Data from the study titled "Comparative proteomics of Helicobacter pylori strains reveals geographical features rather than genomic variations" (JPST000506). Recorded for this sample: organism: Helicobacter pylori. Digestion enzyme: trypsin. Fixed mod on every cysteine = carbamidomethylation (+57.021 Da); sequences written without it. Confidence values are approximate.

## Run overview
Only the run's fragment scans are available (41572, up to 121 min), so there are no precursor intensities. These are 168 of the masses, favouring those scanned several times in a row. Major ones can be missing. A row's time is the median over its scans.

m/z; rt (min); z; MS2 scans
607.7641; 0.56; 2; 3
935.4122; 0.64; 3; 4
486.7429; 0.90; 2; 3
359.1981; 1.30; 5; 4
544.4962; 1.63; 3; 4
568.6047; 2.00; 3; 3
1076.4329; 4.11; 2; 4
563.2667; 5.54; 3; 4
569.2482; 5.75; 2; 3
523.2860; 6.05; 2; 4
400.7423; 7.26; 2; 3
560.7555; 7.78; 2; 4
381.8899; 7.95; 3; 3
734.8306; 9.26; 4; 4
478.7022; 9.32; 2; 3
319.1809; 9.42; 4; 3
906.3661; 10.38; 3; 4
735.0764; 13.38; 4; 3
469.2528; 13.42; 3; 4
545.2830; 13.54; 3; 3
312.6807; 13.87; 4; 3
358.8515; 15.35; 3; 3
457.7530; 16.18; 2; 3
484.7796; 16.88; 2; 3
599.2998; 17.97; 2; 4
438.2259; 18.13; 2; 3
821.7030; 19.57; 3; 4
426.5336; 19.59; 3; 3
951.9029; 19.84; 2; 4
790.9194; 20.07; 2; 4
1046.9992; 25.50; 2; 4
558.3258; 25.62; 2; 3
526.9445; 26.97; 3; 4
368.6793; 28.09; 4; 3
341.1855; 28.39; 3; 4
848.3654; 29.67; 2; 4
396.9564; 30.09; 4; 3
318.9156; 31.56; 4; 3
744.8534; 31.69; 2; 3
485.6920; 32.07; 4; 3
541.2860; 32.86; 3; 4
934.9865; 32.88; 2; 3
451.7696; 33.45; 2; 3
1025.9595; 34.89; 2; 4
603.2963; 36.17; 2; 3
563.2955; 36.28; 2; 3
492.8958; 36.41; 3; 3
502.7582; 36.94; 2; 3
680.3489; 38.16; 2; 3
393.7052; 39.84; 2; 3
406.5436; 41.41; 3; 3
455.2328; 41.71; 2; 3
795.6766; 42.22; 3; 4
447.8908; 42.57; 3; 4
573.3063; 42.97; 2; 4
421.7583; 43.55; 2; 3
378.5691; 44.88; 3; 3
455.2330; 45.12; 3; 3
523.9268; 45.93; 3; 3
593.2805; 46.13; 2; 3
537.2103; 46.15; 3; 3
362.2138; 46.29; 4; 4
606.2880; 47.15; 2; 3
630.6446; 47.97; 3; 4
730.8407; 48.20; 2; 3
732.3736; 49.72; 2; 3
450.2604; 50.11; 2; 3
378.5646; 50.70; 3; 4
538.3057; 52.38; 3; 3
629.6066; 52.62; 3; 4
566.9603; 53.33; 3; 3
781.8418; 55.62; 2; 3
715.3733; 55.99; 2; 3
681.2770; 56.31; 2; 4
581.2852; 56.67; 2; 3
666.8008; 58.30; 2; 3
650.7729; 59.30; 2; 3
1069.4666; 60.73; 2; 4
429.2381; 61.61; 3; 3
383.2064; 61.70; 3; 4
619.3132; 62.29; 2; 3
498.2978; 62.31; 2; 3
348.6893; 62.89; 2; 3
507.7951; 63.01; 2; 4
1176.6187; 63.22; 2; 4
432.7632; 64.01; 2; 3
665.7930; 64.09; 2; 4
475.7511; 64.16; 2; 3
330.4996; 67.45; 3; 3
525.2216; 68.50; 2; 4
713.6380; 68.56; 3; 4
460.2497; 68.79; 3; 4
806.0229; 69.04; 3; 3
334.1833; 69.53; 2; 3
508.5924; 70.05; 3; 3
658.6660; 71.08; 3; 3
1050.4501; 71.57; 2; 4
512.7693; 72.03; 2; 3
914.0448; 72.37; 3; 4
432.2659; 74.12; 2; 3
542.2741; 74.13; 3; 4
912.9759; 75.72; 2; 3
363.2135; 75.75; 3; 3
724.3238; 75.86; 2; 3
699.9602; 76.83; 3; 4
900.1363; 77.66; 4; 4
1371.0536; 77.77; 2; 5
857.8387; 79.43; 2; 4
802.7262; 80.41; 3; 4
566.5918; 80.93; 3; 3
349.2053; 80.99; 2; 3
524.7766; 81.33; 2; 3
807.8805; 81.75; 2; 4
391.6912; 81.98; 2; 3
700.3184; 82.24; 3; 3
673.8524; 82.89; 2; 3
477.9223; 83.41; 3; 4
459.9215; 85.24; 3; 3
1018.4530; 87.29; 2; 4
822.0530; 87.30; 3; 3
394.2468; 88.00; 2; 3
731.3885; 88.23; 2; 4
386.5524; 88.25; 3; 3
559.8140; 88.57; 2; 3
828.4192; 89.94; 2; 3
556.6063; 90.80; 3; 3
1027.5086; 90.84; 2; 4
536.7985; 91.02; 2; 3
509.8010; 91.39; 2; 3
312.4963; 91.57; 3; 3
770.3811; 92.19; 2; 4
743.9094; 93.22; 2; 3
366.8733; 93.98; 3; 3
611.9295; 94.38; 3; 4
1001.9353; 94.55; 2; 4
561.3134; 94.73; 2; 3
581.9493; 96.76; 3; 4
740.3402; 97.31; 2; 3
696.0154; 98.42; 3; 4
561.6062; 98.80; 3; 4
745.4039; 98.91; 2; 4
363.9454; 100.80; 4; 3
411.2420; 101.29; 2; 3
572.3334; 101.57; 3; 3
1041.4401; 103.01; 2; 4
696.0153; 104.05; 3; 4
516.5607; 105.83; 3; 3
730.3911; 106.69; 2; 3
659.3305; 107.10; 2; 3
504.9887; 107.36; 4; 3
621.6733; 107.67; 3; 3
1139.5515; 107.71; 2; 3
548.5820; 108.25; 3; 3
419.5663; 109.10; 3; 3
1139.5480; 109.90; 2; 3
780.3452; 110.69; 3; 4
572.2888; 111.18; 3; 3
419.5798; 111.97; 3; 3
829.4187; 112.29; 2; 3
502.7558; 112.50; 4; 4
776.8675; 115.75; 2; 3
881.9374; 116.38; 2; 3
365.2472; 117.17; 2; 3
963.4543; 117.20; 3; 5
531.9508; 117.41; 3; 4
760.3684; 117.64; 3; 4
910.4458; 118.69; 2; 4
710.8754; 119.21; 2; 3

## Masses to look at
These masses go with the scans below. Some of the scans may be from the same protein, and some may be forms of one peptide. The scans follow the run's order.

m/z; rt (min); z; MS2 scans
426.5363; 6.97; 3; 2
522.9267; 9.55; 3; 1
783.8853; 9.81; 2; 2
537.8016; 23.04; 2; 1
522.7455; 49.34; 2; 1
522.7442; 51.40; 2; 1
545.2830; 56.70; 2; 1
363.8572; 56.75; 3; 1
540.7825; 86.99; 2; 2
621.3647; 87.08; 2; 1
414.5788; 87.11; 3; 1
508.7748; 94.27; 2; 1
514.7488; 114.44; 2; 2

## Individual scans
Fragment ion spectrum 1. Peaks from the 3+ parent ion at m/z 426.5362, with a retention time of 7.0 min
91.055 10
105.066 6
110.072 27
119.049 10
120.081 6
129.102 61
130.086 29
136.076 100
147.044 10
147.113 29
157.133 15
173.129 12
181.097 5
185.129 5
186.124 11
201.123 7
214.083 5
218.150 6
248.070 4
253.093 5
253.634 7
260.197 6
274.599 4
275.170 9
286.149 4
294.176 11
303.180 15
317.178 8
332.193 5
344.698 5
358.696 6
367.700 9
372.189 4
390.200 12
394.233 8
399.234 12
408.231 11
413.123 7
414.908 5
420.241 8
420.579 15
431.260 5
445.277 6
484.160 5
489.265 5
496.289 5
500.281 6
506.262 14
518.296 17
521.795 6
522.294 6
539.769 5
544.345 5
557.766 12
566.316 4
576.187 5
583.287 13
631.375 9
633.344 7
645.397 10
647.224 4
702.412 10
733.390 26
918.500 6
Interpreted peaks: 147.113: y_1; 260.197: y_2; 431.260: y_4; 518.296: y_5; 631.375: y_6; 702.412: y_7; 420.241: y_8 2+; 557.766: y_10 2+; 576.187: b_4; 647.224: b_5; 129.102: y_1-H2O; 130.086: y_1-NH3; 500.281: y_5-H2O; 372.189: internal-LSGN; 413.123: internal-CDH; 484.160: internal-CDHA; 110.072: imm. H; 136.076: imm. Y
Sequence: YCDHALSGNLK
Confidence: 0.99
Protein: Type II toxin-antitoxin system mRNA interferase toxin, RelE/StbE family (A0A3G1LY77)
Further peaks fit a co-eluting peptide: ERIPHTVLNAK [z=3] - 218.150: y_2; 286.149: b_2; 332.193: y_3; 399.234: b_3; 445.277: y_4; 496.289: b_4; 544.345: y_5; 633.344: b_5; 645.397: y_6

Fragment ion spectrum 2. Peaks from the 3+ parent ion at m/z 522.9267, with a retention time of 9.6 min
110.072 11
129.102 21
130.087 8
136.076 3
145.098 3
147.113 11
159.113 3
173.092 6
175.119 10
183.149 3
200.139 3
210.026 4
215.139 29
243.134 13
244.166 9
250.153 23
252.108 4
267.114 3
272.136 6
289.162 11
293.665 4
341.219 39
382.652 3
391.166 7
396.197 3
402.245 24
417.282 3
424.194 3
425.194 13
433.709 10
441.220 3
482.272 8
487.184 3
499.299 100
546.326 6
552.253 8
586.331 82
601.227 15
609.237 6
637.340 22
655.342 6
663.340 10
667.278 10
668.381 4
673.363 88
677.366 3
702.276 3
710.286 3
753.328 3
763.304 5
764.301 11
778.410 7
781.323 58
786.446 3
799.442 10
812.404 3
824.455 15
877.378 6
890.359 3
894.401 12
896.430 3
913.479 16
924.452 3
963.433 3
Interpreted peaks: 175.119: y_1; 289.162: y_2; 402.245: y_3; 499.299: y_4; 250.153: y_4 2+; 586.331: y_5; 293.665: y_5 2+; 673.363: y_6; 786.446: y_7; 173.092: b_2; 424.194: b_4; 552.253: b_5; 667.278: b_6; 781.323: b_7; 391.166: b_7 2+; 894.401: b_8; 272.136: y_2-NH3; 482.272: y_4-NH3; 763.304: b_7-H2O; 764.301: b_7-NH3; 382.652: b_7-NH3 2+; 877.378: b_8-NH3; 963.433: b_9-H2O; 145.098: a_2; 396.197: a_4; 753.328: a_7; 252.108: internal-NH; 110.072: imm. H
Sequence: ATNHQDNLSSPLNR
Confidence: 0.99
Protein: Uncharacterized protein (BIZ48_02035, A0A0J8H2Y1)

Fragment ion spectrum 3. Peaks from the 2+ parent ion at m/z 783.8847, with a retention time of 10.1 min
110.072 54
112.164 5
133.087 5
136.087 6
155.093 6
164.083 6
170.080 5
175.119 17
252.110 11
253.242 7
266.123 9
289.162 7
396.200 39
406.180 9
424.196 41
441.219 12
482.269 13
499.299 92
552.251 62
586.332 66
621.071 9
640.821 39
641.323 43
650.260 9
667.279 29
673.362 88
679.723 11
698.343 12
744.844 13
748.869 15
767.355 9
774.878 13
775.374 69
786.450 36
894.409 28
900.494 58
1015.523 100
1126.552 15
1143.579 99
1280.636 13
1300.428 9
Same neutral mass as scan 2, at another charge. Recurring here: scan 2's b_6, b_8, y_1, y_2, y_4, y_5, y_6 and y_7.
Interpreted peaks: 175.119: y_1; 289.162: y_2; 499.299: y_4; 586.332: y_5; 673.362: y_6; 786.450: y_7; 900.494: y_8; 1015.523: y_9; 1143.579: y_10; 1280.636: y_11; 640.821: y_11 2+; 424.196: b_4; 552.251: b_5; 667.279: b_6; 894.409: b_8; 482.269: y_4-NH3; 1126.552: y_10-NH3; 406.180: b_4-H2O; 650.260: b_6-NH3; 396.200: a_4; 774.878: precursor-H2O 2+; 775.374: precursor-NH3 2+; 252.110: internal-NH; 266.123: internal-HQ; 110.072: imm. H; 641.323: y_11 2+ 13C
Sequence: ATNHQDNLSSPLNR
Confidence: 0.99
Protein: Uncharacterized protein (BIZ48_02035, A0A0J8H2Y1)

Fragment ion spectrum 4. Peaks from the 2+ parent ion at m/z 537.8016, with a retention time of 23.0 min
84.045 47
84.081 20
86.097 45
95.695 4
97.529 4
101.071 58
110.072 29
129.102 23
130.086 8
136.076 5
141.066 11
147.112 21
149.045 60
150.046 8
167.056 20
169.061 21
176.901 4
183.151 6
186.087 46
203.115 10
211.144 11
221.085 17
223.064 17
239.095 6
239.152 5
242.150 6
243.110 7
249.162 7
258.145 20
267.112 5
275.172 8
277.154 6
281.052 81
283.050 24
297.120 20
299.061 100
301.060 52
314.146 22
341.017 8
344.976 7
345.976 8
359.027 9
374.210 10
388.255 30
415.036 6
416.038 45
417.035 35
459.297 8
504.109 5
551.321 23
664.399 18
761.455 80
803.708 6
Interpreted peaks: 147.112: y_1; 275.172: y_2; 388.255: y_3; 551.321: y_4; 664.399: y_5; 761.455: y_6; 186.087: b_2; 314.146: b_3; 129.102: y_1-H2O; 130.086: y_1-NH3; 258.145: y_2-NH3; 169.061: b_2-NH3; 297.120: b_3-NH3; 374.210: internal-PLY; 84.045: imm. Q-NH3; 84.081: imm. K-NH3; 86.097: imm. L/I; 101.071: imm. Q; 136.076: imm. Y
Sequence: ANQPLYIQK
Confidence: 0.99
Protein: NAD kinase (ppnK, A0A238GWK8)

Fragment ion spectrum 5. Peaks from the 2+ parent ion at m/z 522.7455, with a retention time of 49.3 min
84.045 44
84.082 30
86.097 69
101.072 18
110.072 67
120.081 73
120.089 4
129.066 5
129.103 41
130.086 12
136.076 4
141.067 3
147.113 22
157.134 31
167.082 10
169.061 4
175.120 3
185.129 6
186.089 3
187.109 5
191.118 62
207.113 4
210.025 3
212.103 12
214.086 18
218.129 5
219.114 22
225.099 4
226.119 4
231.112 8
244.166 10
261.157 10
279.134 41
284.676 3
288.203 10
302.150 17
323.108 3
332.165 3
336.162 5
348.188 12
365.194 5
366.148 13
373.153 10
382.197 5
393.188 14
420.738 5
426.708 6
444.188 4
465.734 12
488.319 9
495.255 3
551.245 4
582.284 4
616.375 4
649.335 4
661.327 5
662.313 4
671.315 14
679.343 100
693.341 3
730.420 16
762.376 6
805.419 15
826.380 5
Interpreted peaks: 147.113: y_1; 261.157: y_2; 348.188: y_3; 495.255: y_4; 582.284: y_5; 679.343: y_6; 826.380: y_7; 219.114: b_2; 366.148: b_3; 129.103: y_1-H2O; 130.086: y_1-NH3; 661.327: y_6-H2O; 662.313: y_6-NH3; 762.376: y_7-CH4SO; 302.150: b_3-CH4SO; 191.118: a_2; 84.082: imm. K-NH3; 120.081: imm. F
Sequence: AFM[Oxidation]PSFSNK
Confidence: 0.99
Protein: Flagellar FLiS export co-chaperone (HG562_02090, A0AAE7TS03)

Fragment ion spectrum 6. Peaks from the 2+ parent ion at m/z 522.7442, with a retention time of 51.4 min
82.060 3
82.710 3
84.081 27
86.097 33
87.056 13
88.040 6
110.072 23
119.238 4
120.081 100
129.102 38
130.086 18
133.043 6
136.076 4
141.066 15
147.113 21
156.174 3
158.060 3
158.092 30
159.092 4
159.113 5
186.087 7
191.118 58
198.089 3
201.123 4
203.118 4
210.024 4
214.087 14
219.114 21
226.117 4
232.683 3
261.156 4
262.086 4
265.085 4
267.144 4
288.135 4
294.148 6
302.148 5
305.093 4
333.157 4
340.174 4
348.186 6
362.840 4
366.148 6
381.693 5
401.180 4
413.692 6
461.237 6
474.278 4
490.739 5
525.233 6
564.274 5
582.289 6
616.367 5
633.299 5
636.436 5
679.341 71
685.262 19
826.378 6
The same precursor as scan 5, but 2 min later. Recurring here: scan 5's b_2, b_3, y_1, y_2, y_3, y_5, y_6 and y_7.
Interpreted peaks: 147.113: y_1; 261.156: y_2; 348.186: y_3; 582.289: y_5; 679.341: y_6; 340.174: y_6 2+; 826.378: y_7; 413.692: y_7 2+; 219.114: b_2; 366.148: b_3; 129.102: y_1-H2O; 130.086: y_1-NH3; 564.274: y_5-H2O; 381.693: y_7-CH4SO 2+; 302.148: b_3-CH4SO; 191.118: a_2; 84.081: imm. K-NH3; 87.056: imm. N; 120.081: imm. F
Sequence: AFM[Oxidation]PSFSNK
Confidence: 0.99
Protein: Flagellar FLiS export co-chaperone (HG562_02090, A0AAE7TS03)
Further peaks fit a co-eluting peptide: NAFSVNM[Oxidation]VCGSSM[Oxidation]K [z=3] - 186.087: b_2; 294.148: y_2; 333.157: b_3; 525.233: y_5; 633.299: b_6; 685.262: y_6

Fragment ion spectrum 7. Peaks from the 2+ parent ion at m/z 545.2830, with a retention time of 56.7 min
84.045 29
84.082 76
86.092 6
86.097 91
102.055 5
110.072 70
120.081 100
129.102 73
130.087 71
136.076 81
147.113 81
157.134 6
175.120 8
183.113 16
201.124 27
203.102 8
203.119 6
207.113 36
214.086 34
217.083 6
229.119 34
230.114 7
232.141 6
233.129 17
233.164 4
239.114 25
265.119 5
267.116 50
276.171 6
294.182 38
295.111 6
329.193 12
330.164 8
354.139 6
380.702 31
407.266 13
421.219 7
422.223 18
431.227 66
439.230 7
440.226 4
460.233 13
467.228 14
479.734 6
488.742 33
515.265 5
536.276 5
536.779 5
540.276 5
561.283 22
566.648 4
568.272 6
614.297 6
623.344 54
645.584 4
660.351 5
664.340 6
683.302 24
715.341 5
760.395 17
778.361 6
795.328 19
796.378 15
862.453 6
Interpreted peaks: 147.113: y_1; 294.182: y_2; 407.266: y_3; 623.344: y_5; 760.395: y_6; 380.702: y_6 2+; 431.227: y_7 2+; 488.742: y_8 2+; 229.119: b_2; 330.164: b_3; 467.228: b_4; 683.302: b_6; 796.378: b_7; 129.102: y_1-H2O; 130.087: y_1-NH3; 276.171: y_2-H2O; 422.223: y_7-H2O 2+; 479.734: y_8-H2O 2+; 201.124: a_2; 439.230: a_4; 536.276: precursor-H2O 2+; 217.083: internal-DT; 239.114: internal-TH; 354.139: internal-DTH; 84.045: imm. E-H2O; 84.082: imm. K-NH3; 86.097: imm. L/I; 102.055: imm. E; 110.072: imm. H; 120.081: imm. F; 536.779: precursor-H2O 2+ 13C
Sequence: LDTHSELFK
Confidence: 0.99
Protein: Type II toxin-antitoxin system mRNA interferase toxin, RelE/StbE family (A0A3G1LY77)

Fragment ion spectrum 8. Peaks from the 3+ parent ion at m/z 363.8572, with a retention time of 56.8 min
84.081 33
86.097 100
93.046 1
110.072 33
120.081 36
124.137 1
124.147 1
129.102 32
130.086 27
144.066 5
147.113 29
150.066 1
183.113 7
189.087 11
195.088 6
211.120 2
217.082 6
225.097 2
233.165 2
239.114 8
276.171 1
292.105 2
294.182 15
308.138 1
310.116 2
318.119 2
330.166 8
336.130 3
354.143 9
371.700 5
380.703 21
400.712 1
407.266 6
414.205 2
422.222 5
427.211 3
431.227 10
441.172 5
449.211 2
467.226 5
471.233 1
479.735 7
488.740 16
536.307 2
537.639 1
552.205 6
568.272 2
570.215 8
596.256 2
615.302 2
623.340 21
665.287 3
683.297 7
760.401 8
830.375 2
The same neutral mass as scan 7, at another charge and at about the same time. Shared peaks include scan 7's y_1, y_2, y_3, y_5, y_6, y_6 2+, y_7 2+ and y_8 2+.
Interpreted peaks: 147.113: y_1; 294.182: y_2; 407.266: y_3; 536.307: y_4; 623.340: y_5; 760.401: y_6; 380.703: y_6 2+; 431.227: y_7 2+; 488.740: y_8 2+; 330.166: b_3; 467.226: b_4; 683.297: b_6; 129.102: y_1-H2O; 130.086: y_1-NH3; 276.171: y_2-H2O; 371.700: y_6-H2O 2+; 422.222: y_7-H2O 2+; 479.735: y_8-H2O 2+; 449.211: b_4-H2O; 665.287: b_6-H2O; 189.087: internal-DT-CO; 211.120: internal-TH-CO; 217.082: internal-DT; 225.097: internal-HS; 239.114: internal-TH; 336.130: internal-DTH-H2O; 354.143: internal-DTH; 441.172: internal-DTHS; 84.081: imm. K-NH3; 86.097: imm. L/I; 110.072: imm. H; 120.081: imm. F
Sequence: LDTHSELFK
Confidence: 0.99
Protein: Type II toxin-antitoxin system mRNA interferase toxin, RelE/StbE family (A0A3G1LY77)

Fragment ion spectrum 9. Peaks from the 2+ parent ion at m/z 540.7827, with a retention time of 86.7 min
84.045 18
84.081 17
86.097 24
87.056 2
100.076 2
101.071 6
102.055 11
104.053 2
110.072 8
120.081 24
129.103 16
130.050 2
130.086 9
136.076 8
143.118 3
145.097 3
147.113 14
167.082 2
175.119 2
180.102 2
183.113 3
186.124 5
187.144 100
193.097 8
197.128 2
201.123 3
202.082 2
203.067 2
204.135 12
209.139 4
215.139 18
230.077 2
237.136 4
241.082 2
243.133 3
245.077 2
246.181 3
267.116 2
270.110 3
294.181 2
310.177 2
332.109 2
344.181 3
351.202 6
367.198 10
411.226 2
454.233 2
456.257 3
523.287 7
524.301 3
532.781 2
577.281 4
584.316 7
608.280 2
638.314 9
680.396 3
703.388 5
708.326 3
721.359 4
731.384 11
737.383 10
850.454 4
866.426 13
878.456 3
Interpreted peaks: nothing assigned
Sequence: not identified
A peptide near this m/z would explain some peaks: RLGEQFFGK [z=2] - 147.113: y_1; 204.135: y_2; 351.202: y_3; 456.257: b_4; 584.316: b_5; 731.384: b_6; 878.456: b_7

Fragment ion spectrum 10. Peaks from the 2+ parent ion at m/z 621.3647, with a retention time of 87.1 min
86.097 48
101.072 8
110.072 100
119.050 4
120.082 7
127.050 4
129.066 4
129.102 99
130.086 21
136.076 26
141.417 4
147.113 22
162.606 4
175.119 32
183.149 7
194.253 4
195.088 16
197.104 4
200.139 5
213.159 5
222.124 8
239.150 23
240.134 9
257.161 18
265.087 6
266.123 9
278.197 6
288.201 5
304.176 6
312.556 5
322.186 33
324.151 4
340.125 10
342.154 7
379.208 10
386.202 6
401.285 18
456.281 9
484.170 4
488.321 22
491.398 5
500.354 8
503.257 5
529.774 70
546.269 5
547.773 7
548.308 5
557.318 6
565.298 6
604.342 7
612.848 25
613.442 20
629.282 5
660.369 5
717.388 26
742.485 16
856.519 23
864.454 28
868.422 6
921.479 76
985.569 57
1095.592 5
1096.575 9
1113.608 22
Interpreted peaks: 175.119: y_1; 288.201: y_2; 401.285: y_3; 500.354: y_4; 613.442: y_5; 742.485: y_6; 856.519: y_7; 985.569: y_8; 1113.608: y_9; 557.318: y_9 2+; 257.161: b_2; 386.202: b_3; 629.282: b_5; 548.308: y_9-H2O 2+; 239.150: b_2-H2O; 240.134: b_2-NH3; 612.848: precursor-NH3 2+; 86.097: imm. L/I; 101.072: imm. Q
Sequence: KQENELVLLR
Confidence: 0.50
Could also be: KQENEIVLLR [0.50]
These differ only by I and L, which have the same mass.
Protein: Type II toxin-antitoxin system mRNA interferase toxin, RelE/StbE family (A0A3G1LY77)

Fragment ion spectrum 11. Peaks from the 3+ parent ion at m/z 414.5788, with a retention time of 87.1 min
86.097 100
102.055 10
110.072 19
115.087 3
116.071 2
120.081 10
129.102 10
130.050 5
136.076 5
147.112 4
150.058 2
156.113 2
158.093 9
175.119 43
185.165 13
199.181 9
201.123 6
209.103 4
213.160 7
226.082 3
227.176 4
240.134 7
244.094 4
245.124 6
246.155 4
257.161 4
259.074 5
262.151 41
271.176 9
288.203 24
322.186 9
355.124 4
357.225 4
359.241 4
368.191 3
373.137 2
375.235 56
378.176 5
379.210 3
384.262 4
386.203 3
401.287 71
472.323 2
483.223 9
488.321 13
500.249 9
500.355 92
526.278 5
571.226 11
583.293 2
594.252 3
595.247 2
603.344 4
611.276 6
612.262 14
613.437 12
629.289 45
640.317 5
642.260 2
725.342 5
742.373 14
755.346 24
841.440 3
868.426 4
Interpreted peaks: 175.119: y_1; 288.203: y_2; 401.287: y_3; 500.355: y_4; 613.437: y_5; 257.161: b_2; 386.203: b_3; 500.249: b_4; 629.289: b_5; 742.373: b_6; 841.440: b_7; 158.093: y_1-NH3; 271.176: y_2-NH3; 384.262: y_3-NH3; 240.134: b_2-NH3; 120.081: b_2-H2O 2+; 368.191: b_3-H2O; 483.223: b_4-NH3; 611.276: b_5-H2O; 612.262: b_5-NH3; 725.342: b_6-NH3; 185.165: internal-LV-CO; 199.181: internal-LL-CO; 213.160: internal-LV; 226.082: internal-EN-H2O; 227.176: internal-LL; 244.094: internal-EN; 355.124: internal-ENE-H2O; 373.137: internal-ENE; 86.097: imm. L/I; 102.055: imm. E
Sequence: KQENELVLLR
Confidence: 0.50
Could also be: KQENEIVLLR [0.50]
These differ only by I and L, which have the same mass.
Protein: Type II toxin-antitoxin system mRNA interferase toxin, RelE/StbE family (A0A3G1LY77)
Further peaks fit a co-eluting peptide: IAHGFGGDLISR [z=3] - 262.151: y_2; 322.186: b_3; 375.235: y_3; 379.210: b_4; 488.321: y_4; 526.278: b_5; 603.344: y_5; 640.317: b_7; 755.346: b_8; 868.426: b_9

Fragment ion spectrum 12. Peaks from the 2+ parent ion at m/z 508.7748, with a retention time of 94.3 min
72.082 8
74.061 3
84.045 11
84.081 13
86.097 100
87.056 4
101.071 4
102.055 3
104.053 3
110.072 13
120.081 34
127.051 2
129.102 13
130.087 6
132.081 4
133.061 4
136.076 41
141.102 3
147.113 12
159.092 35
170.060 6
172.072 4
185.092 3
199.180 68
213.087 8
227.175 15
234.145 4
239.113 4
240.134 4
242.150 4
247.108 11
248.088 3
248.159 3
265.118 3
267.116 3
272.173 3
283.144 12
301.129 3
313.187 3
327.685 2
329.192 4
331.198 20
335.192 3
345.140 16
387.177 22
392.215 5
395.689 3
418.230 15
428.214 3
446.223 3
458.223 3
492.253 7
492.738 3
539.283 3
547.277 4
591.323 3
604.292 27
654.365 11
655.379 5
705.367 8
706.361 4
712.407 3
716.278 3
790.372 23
Interpreted peaks: 147.113: y_1; 234.145: y_2; 331.198: y_3; 418.230: y_4; 547.277: y_5; 604.292: y_6; 790.372: y_7; 395.689: y_7 2+; 227.175: b_2; 129.102: y_1-H2O; 130.087: y_1-NH3; 313.187: y_3-H2O; 387.177: y_7-NH3 2+; 199.180: a_2; 185.092: internal-SP; 84.045: imm. E-H2O; 84.081: imm. K-NH3; 86.097: imm. L/I; 102.055: imm. E; 159.092: imm. W
Sequence: LLWGESPSK
Confidence: 0.99
Protein: NAD kinase (ppnK, A0A238GWK8)

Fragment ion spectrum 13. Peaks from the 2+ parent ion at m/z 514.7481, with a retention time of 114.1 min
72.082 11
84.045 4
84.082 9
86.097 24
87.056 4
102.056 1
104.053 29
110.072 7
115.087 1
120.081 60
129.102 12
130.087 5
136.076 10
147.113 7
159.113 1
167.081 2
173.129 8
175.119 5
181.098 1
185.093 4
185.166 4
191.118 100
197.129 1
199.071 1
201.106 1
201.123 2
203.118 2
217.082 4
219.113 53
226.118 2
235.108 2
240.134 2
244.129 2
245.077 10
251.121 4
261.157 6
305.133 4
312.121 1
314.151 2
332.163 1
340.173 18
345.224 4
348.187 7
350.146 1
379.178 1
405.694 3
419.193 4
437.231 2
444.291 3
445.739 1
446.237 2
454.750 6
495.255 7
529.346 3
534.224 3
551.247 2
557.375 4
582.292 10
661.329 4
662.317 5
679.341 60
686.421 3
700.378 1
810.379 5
Relative to scan 6, this peptide measures about 15.99 Da lighter. The peaks in common include scan 6's b_2, y_1, y_2, y_3, y_5, y_6 and y_6 2+. Moved by the same mass, divided by the ion's charge: that scan's y_7 to 810.379, y_7 2+ to 405.694.
Interpreted peaks: 147.113: y_1; 261.157: y_2; 348.187: y_3; 495.255: y_4; 582.292: y_5; 679.341: y_6; 340.173: y_6 2+; 810.379: y_7; 405.694: y_7 2+; 219.113: b_2; 129.102: y_1-H2O; 130.087: y_1-NH3; 244.129: y_2-NH3; 661.329: y_6-H2O; 662.317: y_6-NH3; 191.118: a_2; 167.081: internal-PS-H2O; 185.093: internal-PS; 235.108: internal-SF; 314.151: internal-PSF-H2O; 332.163: internal-PSF; 419.193: internal-PSFS; 84.082: imm. K-NH3; 87.056: imm. N; 104.053: imm. M; 120.081: imm. F
Sequence: AFMPSFSNK
Confidence: 0.99
Protein: Flagellar FLiS export co-chaperone (HG562_02090, A0AAE7TS03)

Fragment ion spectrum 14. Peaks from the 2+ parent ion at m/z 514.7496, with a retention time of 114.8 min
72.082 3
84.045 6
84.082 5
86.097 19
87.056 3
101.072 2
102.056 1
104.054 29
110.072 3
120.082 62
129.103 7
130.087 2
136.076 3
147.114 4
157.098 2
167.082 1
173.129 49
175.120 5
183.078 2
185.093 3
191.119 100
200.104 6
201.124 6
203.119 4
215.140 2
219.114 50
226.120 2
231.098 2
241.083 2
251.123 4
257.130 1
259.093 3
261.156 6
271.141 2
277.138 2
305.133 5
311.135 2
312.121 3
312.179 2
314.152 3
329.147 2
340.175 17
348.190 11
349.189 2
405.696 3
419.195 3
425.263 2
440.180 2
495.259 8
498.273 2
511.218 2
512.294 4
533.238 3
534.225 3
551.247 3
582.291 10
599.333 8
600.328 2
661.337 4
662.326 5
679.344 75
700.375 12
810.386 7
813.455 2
The same precursor as scan 13. Shared peaks include that scan's y_2, y_3, y_4, y_5, y_6, y_6 2+, y_7 and y_7 2+.
Interpreted peaks: 147.114: y_1; 261.156: y_2; 348.190: y_3; 495.259: y_4; 582.291: y_5; 679.344: y_6; 340.175: y_6 2+; 810.386: y_7; 405.696: y_7 2+; 219.114: b_2; 129.103: y_1-H2O; 130.087: y_1-NH3; 661.337: y_6-H2O; 191.119: a_2; 157.098: internal-PS-CO; 167.082: internal-PS-H2O; 185.093: internal-PS; 419.195: internal-PSFS; 533.238: internal-PSFSN; 84.082: imm. K-NH3; 87.056: imm. N; 104.054: imm. M; 120.082: imm. F
Sequence: AFMPSFSNK
Confidence: 0.99
Protein: Flagellar FLiS export co-chaperone (HG562_02090, A0AAE7TS03)

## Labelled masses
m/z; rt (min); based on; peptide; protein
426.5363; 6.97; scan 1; YCDHALSGNLK; Type II toxin-antitoxin system mRNA interferase toxin, RelE/StbE family (A0A3G1LY77)
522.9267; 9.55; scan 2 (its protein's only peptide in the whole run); ATNHQDNLSSPLNR; Uncharacterized protein (A0A0J8H2Y1) (rests on one peptide)
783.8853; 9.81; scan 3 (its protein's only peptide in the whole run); ATNHQDNLSSPLNR; Uncharacterized protein (A0A0J8H2Y1) (rests on one peptide)
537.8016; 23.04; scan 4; ANQPLYIQK; ppnK
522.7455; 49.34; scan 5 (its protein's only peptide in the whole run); AFM[Oxidation]PSFSNK; Flagellar FLiS export co-chaperone (A0AAE7TS03) (rests on one peptide)
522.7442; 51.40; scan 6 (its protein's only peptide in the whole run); AFM[Oxidation]PSFSNK; Flagellar FLiS export co-chaperone (A0AAE7TS03) (rests on one peptide)
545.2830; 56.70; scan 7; LDTHSELFK; Type II toxin-antitoxin system mRNA interferase toxin, RelE/StbE family (A0A3G1LY77)
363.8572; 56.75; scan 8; LDTHSELFK; Type II toxin-antitoxin system mRNA interferase toxin, RelE/StbE family (A0A3G1LY77)
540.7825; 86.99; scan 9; unlabelled; -
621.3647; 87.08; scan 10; KQENELVLLR (I or L uncertain); Type II toxin-antitoxin system mRNA interferase toxin, RelE/StbE family (A0A3G1LY77)
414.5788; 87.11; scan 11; KQENELVLLR (I or L uncertain); Type II toxin-antitoxin system mRNA interferase toxin, RelE/StbE family (A0A3G1LY77)
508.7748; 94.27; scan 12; LLWGESPSK; ppnK
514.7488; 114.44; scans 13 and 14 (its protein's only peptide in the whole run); AFMPSFSNK; Flagellar FLiS export co-chaperone (A0AAE7TS03) (rests on one peptide)

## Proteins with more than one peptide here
- Scans 1, 7, 8, 10 and 11: 3 peptides of Type II toxin-antitoxin system mRNA interferase toxin, RelE/StbE family (A0A3G1LY77). These scans cover residues 46-56 and 75-93 of its 94 residues.
- Scans 4 and 12: 2 peptides of NAD kinase (ppnK, A0A238GWK8). These scans cover residues 278-286 and 309-317 of its 319 residues.